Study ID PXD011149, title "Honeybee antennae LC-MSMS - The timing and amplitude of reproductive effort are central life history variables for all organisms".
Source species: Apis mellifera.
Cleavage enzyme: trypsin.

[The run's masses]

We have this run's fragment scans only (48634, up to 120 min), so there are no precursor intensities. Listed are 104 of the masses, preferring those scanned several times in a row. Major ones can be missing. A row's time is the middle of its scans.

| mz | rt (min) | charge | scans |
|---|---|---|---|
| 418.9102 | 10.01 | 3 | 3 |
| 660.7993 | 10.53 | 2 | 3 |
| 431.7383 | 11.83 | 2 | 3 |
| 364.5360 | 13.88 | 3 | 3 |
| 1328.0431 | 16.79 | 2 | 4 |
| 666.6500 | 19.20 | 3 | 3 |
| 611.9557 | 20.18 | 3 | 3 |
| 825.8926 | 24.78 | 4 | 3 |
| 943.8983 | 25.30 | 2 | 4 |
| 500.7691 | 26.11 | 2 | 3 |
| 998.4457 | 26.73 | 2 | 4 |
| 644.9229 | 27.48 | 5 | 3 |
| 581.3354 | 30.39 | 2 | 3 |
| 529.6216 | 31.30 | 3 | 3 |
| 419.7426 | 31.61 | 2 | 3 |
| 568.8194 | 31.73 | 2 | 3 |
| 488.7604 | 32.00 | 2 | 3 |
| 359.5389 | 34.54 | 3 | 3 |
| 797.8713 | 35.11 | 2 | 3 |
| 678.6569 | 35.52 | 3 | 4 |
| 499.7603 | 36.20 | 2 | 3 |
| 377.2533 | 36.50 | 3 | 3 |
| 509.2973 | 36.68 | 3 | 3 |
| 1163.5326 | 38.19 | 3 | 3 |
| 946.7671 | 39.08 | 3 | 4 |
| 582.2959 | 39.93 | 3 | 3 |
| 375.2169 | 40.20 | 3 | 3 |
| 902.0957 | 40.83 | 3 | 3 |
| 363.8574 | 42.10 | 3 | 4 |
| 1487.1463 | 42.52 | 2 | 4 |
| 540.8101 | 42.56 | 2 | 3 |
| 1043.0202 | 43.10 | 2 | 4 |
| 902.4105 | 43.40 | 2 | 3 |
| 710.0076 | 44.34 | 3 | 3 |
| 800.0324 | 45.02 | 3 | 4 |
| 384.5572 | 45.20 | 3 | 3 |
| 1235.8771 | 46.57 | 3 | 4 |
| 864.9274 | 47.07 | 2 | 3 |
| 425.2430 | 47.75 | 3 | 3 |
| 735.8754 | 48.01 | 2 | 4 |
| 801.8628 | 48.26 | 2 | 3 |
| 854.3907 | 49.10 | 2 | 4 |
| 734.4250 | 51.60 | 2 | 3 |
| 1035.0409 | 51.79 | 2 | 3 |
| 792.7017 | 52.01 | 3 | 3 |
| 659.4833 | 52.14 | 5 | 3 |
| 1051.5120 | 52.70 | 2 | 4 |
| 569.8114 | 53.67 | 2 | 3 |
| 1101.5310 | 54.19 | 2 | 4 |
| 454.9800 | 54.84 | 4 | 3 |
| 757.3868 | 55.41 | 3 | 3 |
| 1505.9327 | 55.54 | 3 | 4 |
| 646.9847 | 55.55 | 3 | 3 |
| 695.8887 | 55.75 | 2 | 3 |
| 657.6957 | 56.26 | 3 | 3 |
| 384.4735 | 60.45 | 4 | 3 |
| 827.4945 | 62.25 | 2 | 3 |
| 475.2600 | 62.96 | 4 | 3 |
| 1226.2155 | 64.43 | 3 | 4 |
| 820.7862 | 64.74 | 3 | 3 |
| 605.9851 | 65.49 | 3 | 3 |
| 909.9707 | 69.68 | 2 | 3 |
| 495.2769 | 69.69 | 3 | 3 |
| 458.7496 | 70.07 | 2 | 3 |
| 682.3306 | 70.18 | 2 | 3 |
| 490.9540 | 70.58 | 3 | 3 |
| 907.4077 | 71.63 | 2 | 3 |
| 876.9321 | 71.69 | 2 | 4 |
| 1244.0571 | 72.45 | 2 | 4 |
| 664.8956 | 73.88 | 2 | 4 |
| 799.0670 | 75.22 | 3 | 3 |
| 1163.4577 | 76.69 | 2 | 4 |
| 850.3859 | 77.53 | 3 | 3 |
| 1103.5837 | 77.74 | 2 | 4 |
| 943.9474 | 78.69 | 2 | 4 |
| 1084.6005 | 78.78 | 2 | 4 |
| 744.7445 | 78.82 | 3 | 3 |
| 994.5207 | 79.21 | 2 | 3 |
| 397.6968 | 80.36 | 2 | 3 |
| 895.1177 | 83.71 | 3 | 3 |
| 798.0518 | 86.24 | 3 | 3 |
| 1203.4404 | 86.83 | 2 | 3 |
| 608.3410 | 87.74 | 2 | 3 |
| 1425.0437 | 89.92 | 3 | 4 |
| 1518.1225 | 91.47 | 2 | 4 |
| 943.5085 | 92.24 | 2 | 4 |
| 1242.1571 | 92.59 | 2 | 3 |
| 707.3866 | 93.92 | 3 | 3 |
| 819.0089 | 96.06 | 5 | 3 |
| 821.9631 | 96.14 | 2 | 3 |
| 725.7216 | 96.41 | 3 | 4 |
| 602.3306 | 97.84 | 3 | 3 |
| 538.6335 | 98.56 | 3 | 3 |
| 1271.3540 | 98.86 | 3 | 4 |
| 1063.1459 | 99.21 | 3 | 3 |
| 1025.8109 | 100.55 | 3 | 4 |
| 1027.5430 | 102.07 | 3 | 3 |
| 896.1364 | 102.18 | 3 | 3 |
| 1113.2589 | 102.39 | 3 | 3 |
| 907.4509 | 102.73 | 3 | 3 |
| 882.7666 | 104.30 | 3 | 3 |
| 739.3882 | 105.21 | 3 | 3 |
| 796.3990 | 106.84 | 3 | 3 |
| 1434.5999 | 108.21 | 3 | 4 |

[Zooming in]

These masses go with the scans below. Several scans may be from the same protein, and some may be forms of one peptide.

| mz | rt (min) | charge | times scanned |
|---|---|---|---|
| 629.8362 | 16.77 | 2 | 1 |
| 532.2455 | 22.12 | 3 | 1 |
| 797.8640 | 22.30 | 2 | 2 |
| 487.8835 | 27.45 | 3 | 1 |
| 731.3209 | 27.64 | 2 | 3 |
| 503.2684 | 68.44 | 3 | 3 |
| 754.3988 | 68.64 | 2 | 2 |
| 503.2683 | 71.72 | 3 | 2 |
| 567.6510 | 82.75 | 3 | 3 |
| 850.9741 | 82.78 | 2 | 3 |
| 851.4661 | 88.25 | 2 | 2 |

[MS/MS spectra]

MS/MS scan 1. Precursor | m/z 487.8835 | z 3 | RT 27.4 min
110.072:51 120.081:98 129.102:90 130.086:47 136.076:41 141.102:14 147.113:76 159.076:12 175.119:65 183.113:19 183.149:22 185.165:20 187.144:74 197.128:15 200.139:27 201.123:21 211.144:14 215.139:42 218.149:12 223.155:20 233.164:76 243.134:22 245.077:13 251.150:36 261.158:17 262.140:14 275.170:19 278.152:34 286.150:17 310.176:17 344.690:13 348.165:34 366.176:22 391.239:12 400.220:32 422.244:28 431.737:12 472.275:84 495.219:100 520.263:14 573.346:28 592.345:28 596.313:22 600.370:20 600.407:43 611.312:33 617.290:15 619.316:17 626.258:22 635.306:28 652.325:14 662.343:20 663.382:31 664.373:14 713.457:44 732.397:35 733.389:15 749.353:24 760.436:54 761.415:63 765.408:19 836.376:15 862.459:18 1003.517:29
Peak labels: 495.219 b4 | 129.102 y1-H2O | 147.113 y1 | 110.072 immonium H | 130.086 y1-NH3 | 251.150 b2 | 278.152 y2 | 348.165 b3-H2O | 635.306 y5 | 749.353 y6 | 366.176 b3 | 626.258 b5 | 223.155 a2 | 836.376 y7 | 617.290 y5-H2O | 391.239 y3
Assignment: HLDEMSNDEIMK
Assignment confidence: firm
Protein: Phosphoglycerate mutase (PGAM2, A0A7M7RBA5)

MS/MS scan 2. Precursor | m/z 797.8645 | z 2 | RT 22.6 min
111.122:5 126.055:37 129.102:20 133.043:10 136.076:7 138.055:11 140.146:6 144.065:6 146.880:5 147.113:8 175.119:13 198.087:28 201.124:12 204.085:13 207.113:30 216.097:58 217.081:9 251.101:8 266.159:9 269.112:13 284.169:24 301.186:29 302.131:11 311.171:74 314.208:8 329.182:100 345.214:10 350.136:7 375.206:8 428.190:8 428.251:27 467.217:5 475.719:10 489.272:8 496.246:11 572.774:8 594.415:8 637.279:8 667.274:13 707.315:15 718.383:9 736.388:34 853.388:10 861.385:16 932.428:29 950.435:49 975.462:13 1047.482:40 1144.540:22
Peak labels: 950.435 y8 | 1047.482 y9 | 207.113 a2 | 932.428 y8-H2O | 284.169 y2 | 1144.540 y10 | 129.102 y1-H2O | 667.274 PPMEPD internal | 496.246 y4 | 853.388 y7 | 475.719 y8 2+ | 266.159 y2-H2O | 572.774 y10 2+ | 147.113 y1 | 350.136 b3 | 467.217 y8-NH3 2+
Assignment: SFDTPPPPMEPDHK
Assignment confidence: firm
Protein: Phosphoglycerate mutase (PGAM2, A0A7M7RBA5)

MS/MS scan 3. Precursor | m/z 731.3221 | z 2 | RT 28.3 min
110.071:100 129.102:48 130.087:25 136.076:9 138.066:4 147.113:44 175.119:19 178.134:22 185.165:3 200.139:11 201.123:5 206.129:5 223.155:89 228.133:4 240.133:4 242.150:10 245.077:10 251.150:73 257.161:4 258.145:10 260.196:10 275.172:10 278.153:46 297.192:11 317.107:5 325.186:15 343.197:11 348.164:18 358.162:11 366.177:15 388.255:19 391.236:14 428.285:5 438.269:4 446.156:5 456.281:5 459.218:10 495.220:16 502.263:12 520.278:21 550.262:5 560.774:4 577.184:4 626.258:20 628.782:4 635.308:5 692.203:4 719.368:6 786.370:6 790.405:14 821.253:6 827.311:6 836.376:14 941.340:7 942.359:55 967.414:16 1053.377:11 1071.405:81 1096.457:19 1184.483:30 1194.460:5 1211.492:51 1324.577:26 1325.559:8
The same neutral mass as scan 1, at another charge. Recurring here: that scan's b3, b4, b5, y1, y2, y3, y5 and y7.
Peak labels: 110.071 immonium H | 223.155 a2 | 1071.405 b9 | 251.150 b2 | 942.359 b8 | 1211.492 y10 | 129.102 y1-H2O | 278.153 y2 | 147.113 y1 | 1184.483 b10 | 1324.577 y11 | 130.087 y1-NH3 | 520.278 y4 | 626.258 b5 | 1096.457 y9 | 348.164 b3-H2O | 495.220 b4 | 967.414 y8 | 366.177 b3 | 836.376 y7 | 391.236 y3 | 502.263 y4-H2O | 358.162 LDE internal | 1053.377 b9-H2O | 245.077 DE internal | 317.107 SND internal | 635.308 y5 | 1194.460 y10-NH3
Assignment: HLDEMSNDEIMK
Assignment confidence: firm
Protein: Phosphoglycerate mutase (PGAM2, A0A7M7RBA5)

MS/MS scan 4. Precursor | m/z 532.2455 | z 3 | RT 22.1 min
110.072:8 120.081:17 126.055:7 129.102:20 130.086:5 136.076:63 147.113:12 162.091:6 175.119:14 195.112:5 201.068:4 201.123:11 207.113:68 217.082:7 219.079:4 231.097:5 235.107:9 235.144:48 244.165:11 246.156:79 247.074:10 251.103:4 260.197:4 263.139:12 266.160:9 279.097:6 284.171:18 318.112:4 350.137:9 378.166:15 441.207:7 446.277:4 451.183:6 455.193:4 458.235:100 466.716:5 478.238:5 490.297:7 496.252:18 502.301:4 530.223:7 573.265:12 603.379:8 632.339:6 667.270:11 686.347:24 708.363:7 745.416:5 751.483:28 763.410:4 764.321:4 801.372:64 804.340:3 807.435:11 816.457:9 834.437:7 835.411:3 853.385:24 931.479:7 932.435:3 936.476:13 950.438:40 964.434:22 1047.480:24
Same neutral mass as scan 2, at another charge. The peaks in common include scan 2's b3, y1, y2, y4, y7, y8 and y9.
Peak labels: 207.113 a2 | 950.438 y8 | 853.385 y7 | 1047.480 y9 | 129.102 y1-H2O | 284.171 y2 | 496.252 y4 | 120.081 immonium F | 147.113 y1 | 667.270 PPMEPD internal | 266.160 y2-H2O | 350.137 b3 | 235.107 b2 | 110.072 immonium H | 530.223 b5-H2O | 451.183 b4 | 130.086 y1-NH3 | 466.716 y8-H2O 2+ | 478.238 y4-H2O | 455.193 PPME internal | 932.435 y8-H2O
Assignment: SFDTPPPPMEPDHK
Assignment confidence: firm
Protein: Phosphoglycerate mutase (PGAM2, A0A7M7RBA5)

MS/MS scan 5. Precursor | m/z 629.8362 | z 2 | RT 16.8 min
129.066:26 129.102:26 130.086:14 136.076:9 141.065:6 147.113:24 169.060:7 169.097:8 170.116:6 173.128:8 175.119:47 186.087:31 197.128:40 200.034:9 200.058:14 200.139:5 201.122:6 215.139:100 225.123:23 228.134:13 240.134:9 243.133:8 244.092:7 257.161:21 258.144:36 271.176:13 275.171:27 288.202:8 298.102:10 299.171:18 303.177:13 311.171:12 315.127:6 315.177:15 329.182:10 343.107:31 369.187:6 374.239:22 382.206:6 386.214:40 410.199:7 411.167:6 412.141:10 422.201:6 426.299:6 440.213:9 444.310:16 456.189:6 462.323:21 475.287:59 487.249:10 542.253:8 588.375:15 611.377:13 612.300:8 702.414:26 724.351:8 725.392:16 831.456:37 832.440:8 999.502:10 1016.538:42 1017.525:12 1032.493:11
Peak labels: 215.139 a2 | 475.287 y4 | 1016.538 y9 | 831.456 y7 | 258.144 y2-NH3 | 186.087 GQ internal | 275.171 y2 | 129.102 y1-H2O | 702.414 y6 | 147.113 y1 | 225.123 b2-H2O | 374.239 y3 | 257.161 y2-H2O | 299.171 IGQ internal | 588.375 y5 | 130.086 y1-NH3 | 228.134 NI internal | 311.171 NIT-H2O internal | 999.502 y9-NH3 | 329.182 NIT internal | 173.128 TV-CO internal | 243.133 b2 | 410.199 b4-H2O | 244.092 EN internal | 315.127 GQE internal | 201.122 TV internal | 200.139 NI-CO internal
Assignment: EIGQENITVQK
Assignment confidence: firm
Protein: Phosphoglycerate mutase (PGAM2, A0A7M7RBA5)

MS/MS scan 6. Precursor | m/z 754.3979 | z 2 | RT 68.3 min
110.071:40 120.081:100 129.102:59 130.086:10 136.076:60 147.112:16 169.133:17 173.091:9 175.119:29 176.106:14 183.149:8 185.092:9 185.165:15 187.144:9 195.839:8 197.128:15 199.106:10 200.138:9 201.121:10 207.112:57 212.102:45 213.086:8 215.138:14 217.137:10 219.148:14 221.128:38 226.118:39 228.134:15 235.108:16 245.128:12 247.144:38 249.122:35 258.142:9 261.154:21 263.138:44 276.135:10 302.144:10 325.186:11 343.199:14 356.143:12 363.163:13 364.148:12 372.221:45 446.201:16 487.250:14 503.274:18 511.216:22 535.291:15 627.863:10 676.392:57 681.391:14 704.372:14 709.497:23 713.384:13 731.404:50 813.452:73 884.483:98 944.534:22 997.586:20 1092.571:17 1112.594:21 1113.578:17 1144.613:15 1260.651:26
Peak labels: 120.081 immonium F | 884.483 y8 | 813.452 y7 | 676.392 y6 | 110.071 immonium H | 221.128 a2 | 249.122 b2 | 175.119 y1 | 511.216 b4 | 1112.594 y10 | 997.586 y9 | 245.128 y2-NH3 | 364.148 TFD internal
Assignment: FTFDIAHTSLLSR
Assignment confidence: firm
Protein: Phosphoglycerate mutase (PGAM2, A0A7M7RBA5)

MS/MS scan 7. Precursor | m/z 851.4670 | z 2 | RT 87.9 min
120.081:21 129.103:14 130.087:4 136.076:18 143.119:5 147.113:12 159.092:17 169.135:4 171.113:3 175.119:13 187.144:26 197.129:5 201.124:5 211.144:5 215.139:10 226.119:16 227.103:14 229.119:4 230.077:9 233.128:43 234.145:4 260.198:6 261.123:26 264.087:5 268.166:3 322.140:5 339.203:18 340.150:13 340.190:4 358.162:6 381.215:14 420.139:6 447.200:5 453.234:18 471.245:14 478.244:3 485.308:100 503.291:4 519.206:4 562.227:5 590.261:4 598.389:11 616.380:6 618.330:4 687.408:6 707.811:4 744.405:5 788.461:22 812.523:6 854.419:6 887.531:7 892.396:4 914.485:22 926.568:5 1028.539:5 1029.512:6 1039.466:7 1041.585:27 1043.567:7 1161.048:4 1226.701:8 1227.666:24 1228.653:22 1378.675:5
Peak labels: 485.308 y4 | 1041.585 y9 | 187.144 a2 | 1227.666 y10 | 136.076 immonium Y | 339.203 IPQ internal | 159.092 immonium W | 129.103 y1-H2O | 147.113 y1 | 598.389 y5 | 215.139 b2 | 260.198 y2 | 812.523 y7 | 447.200 PYW internal | 744.405 y12 2+ | 926.568 y8 | 562.227 PYWN(+0.98) internal | 197.129 b2-H2O | 130.087 y1-NH3
Assignment: TLPYWN(+0.98)NTIIPQLK
Assignment confidence: good
Protein: Phosphoglycerate mutase (PGAM2, A0A7M7RBA5)

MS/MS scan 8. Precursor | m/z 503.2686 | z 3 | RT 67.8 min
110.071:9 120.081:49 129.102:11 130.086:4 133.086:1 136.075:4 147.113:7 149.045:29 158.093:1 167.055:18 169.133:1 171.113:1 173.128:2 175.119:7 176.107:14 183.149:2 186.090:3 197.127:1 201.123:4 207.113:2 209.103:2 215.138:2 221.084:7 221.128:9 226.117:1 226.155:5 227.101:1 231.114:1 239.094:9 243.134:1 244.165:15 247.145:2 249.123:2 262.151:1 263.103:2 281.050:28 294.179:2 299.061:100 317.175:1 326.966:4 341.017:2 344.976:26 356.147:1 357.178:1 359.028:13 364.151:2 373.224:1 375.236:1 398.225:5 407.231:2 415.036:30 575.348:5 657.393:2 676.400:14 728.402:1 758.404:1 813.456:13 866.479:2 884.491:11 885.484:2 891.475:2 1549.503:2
Same neutral mass as scan 6, at another charge. Recurring here: scan 6's b2, y1, y6, y7 and y8.
Peak labels: 120.081 immonium F | 676.400 y6 | 813.456 y7 | 884.491 y8 | 110.071 immonium H | 221.128 a2 | 175.119 y1 | 575.348 y5 | 398.225 y7-H2O 2+ | 249.123 b2 | 364.151 TFD internal | 866.479 y8-H2O | 407.231 y7 2+ | 158.093 y1-NH3 | 375.236 y3 | 262.151 y2 | 231.114 b2-H2O
Assignment: FTFDIAHTSLLSR
Assignment confidence: firm
Protein: Phosphoglycerate mutase (PGAM2, A0A7M7RBA5)

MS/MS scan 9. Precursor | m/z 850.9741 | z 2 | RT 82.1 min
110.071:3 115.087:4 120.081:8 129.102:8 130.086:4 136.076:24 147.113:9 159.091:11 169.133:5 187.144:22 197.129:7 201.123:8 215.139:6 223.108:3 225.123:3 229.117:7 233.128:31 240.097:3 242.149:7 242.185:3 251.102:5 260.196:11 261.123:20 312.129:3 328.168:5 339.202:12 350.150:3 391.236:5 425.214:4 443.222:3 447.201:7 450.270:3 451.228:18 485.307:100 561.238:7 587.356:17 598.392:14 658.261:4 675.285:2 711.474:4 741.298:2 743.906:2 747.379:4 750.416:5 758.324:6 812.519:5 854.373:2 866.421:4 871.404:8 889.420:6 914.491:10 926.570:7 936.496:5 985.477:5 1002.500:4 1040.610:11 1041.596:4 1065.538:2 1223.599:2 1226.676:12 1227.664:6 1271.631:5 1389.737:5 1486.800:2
Compared with scan 7, this peptide measures about 0.99 Da lighter. Shared peaks include that scan's b2, y1, y2, y4, y5, y7 and y8. Shifted by that mass, divided by the ion's charge: that scan's y9 to 1040.610, y10 to 1226.676, y12 2+ to 743.906.
Peak labels: 485.307 y4 | 233.128 PY-CO internal | 136.076 immonium Y | 187.144 a2 | 261.123 PY internal | 598.392 y5 | 1226.676 y10 | 339.202 IPQ internal | 1040.610 y9 | 260.196 y2 | 159.091 immonium W | 147.113 y1 | 871.404 b7-H2O | 129.102 y1-H2O | 926.570 y8 | 197.129 b2-H2O | 242.149 QL internal | 447.201 PYW internal | 889.420 b7 | 215.139 b2 | 812.519 y7 | 1389.737 y11 | 130.086 y1-NH3 | 711.474 y6 | 443.222 NNTI internal | 242.185 y2-H2O | 350.150 YW internal | 1486.800 y12 | 675.285 PYWNN internal | 743.906 y12 2+
Assignment: TLPYWNNTIIPQLK
Assignment confidence: firm
Protein: Phosphoglycerate mutase (PGAM2, A0A7M7RBA5)
Probable co-eluting peptide: IDYSSAEWYPVMLK [z=2] - 229.117 b2 | 391.236 y3 | 587.356 y5 | 750.416 y6 | 936.496 y7 | 1065.538 y8

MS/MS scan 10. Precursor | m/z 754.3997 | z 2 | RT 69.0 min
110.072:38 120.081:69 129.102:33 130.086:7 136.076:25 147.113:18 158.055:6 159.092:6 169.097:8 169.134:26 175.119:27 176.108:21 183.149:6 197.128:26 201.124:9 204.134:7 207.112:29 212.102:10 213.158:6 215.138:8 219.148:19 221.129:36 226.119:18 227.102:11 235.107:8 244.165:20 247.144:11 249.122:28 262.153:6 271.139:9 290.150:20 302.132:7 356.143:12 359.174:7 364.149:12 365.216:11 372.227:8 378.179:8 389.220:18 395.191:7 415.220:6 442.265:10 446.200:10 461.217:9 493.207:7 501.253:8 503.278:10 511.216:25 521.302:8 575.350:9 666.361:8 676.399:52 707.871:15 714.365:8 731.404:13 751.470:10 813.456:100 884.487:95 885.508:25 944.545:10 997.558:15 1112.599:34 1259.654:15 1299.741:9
Same neutral mass as scan 8, in a different charge state. Recurring here: scan 8's b2, y1, y2, y5, y6, y7 and y8.
Peak labels: 813.456 y7 | 884.487 y8 | 120.081 immonium F | 676.399 y6 | 110.072 immonium H | 221.129 a2 | 1112.599 y10 | 249.122 b2 | 175.119 y1 | 511.216 b4 | 1259.654 y11 | 364.149 TFD internal | 575.350 y5 | 201.124 SL internal | 378.179 b3-H2O | 493.207 b4-H2O | 262.153 y2
Assignment: FTFDIAHTSLLSR
Assignment confidence: firm
Protein: Phosphoglycerate mutase (PGAM2, A0A7M7RBA5)

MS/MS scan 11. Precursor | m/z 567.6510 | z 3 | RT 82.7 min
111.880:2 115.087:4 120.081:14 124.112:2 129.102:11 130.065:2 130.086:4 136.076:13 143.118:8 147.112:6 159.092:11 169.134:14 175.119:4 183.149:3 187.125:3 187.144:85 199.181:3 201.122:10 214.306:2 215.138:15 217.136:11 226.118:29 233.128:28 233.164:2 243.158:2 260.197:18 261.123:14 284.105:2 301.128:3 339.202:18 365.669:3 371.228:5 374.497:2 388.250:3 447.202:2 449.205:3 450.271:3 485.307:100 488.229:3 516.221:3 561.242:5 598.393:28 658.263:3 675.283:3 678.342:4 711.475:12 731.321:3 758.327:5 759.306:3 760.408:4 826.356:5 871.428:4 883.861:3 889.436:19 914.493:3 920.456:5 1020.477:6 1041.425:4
Same neutral mass as scan 9, at another charge. Shared peaks include scan 9's b2, b7, y1, y2, y4, y5 and y6.
Peak labels: 485.307 y4 | 187.144 a2 | 226.118 PQ internal | 598.393 y5 | 233.128 PY-CO internal | 889.436 b7 | 339.202 IPQ internal | 260.197 y2 | 215.138 b2 | 261.123 PY internal | 136.076 immonium Y | 711.475 y6 | 159.092 immonium W | 129.102 y1-H2O | 147.112 y1 | 561.242 PYWN internal | 371.228 y3-NH3 | 130.086 y1-NH3 | 675.283 PYWNN internal | 516.221 WNNT internal | 388.250 y3 | 301.128 WN internal | 447.202 PYW internal | 243.158 y4 2+
Assignment: TLPYWNNTIIPQLK
Assignment confidence: firm
Protein: Phosphoglycerate mutase (PGAM2, A0A7M7RBA5)

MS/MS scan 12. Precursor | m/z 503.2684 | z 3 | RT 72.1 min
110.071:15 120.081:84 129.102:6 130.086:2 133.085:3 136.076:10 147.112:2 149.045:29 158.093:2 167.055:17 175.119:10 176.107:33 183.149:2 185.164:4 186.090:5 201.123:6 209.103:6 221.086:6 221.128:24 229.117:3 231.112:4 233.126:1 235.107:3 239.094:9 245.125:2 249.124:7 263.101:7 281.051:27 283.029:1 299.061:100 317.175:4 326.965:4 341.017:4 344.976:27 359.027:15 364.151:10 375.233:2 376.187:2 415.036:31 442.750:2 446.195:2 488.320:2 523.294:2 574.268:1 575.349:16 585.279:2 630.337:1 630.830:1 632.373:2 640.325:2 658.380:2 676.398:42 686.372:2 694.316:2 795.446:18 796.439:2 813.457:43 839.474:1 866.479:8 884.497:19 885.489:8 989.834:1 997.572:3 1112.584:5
The same precursor as scan 8, but 4 min later. Recurring here: scan 8's b2, y1, y3, y5, y6, y7 and y8.
Peak labels: 120.081 immonium F | 813.457 y7 | 676.398 y6 | 221.128 a2 | 884.497 y8 | 795.446 y7-H2O | 575.349 y5 | 110.071 immonium H | 175.119 y1 | 364.151 TFD internal | 866.479 y8-H2O | 263.101 FD internal | 249.124 b2 | 201.123 SL internal | 209.103 AH internal | 1112.584 y10 | 231.112 b2-H2O | 229.117 DI internal | 235.107 FD-CO internal | 997.572 y9 | 658.380 y6-H2O | 375.233 y3 | 796.439 y7-NH3 | 245.125 y2-NH3 | 158.093 y1-NH3 | 488.320 y4 | 376.187 FDI internal | 442.750 y8 2+ | 630.337 y11 2+
Assignment: FTFDIAHTSLLSR
Assignment confidence: firm
Protein: Phosphoglycerate mutase (PGAM2, A0A7M7RBA5)

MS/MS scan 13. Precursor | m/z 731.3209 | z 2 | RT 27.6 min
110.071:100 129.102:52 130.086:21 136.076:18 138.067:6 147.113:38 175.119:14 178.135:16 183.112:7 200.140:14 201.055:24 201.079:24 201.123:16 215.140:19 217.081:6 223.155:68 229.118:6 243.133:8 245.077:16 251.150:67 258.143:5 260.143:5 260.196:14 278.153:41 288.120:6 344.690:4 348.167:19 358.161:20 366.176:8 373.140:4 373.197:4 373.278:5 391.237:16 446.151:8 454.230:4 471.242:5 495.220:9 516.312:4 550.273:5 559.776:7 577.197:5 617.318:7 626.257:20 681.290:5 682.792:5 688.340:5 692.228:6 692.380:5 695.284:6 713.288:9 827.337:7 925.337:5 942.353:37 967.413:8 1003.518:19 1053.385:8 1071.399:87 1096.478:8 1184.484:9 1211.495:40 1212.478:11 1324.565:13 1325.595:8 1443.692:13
The same neutral mass as scan 1, in a different charge state and at about the same time. Shared peaks include scan 1's b2, b3, b4, b5, y1, y2 and y3.
Peak labels: 110.071 immonium H | 1071.399 b9 | 223.155 a2 | 251.150 b2 | 129.102 y1-H2O | 278.153 y2 | 1211.495 y10 | 147.113 y1 | 942.353 b8 | 130.086 y1-NH3 | 626.257 b5 | 358.161 LDE internal | 348.167 b3-H2O | 215.140 EI-CO internal | 201.123 LD-CO internal | 245.077 DE internal | 391.237 y3 | 1324.565 y11 | 495.220 b4 | 1184.484 b10 | 713.288 b6 | 243.133 EI internal | 366.176 b3 | 1096.478 y9 | 1053.385 b9-H2O | 446.151 SNDE internal | 967.413 y8 | 827.337 b7 | 217.081 DE-CO internal | 229.118 LD internal | 695.284 b6-H2O | 925.337 b8-NH3 | 260.143 y2-H2O
Assignment: HLDEMSNDEIMK
Assignment confidence: firm
Protein: Phosphoglycerate mutase (PGAM2, A0A7M7RBA5)

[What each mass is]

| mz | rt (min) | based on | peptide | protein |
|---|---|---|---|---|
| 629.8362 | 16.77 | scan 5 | EIGQENITVQK | PGAM2 |
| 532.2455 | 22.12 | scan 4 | SFDTPPPPMEPDHK | PGAM2 |
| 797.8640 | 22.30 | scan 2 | SFDTPPPPMEPDHK | PGAM2 |
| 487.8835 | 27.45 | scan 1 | HLDEMSNDEIMK | PGAM2 |
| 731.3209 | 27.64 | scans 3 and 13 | HLDEMSNDEIMK | PGAM2 |
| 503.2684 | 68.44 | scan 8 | FTFDIAHTSLLSR | PGAM2 |
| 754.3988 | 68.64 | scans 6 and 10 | FTFDIAHTSLLSR | PGAM2 |
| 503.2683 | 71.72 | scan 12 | FTFDIAHTSLLSR | PGAM2 |
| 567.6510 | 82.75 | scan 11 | TLPYWNNTIIPQLK | PGAM2 |
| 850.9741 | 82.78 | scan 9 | TLPYWNNTIIPQLK | PGAM2 |
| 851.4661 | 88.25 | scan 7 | TLPYWN(+0.98)NTIIPQLK | PGAM2 |

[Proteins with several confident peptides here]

- Scans 1, 2, 3, 4, 5, 6, 7, 8, 9, 10, 11, 12 and 13: 5 peptides of Phosphoglycerate mutase (PGAM2, A0A7M7RBA5). These scans cover residues 50-62, 73-83, 118-131, 164-177 and 197-208 of its 254 residues.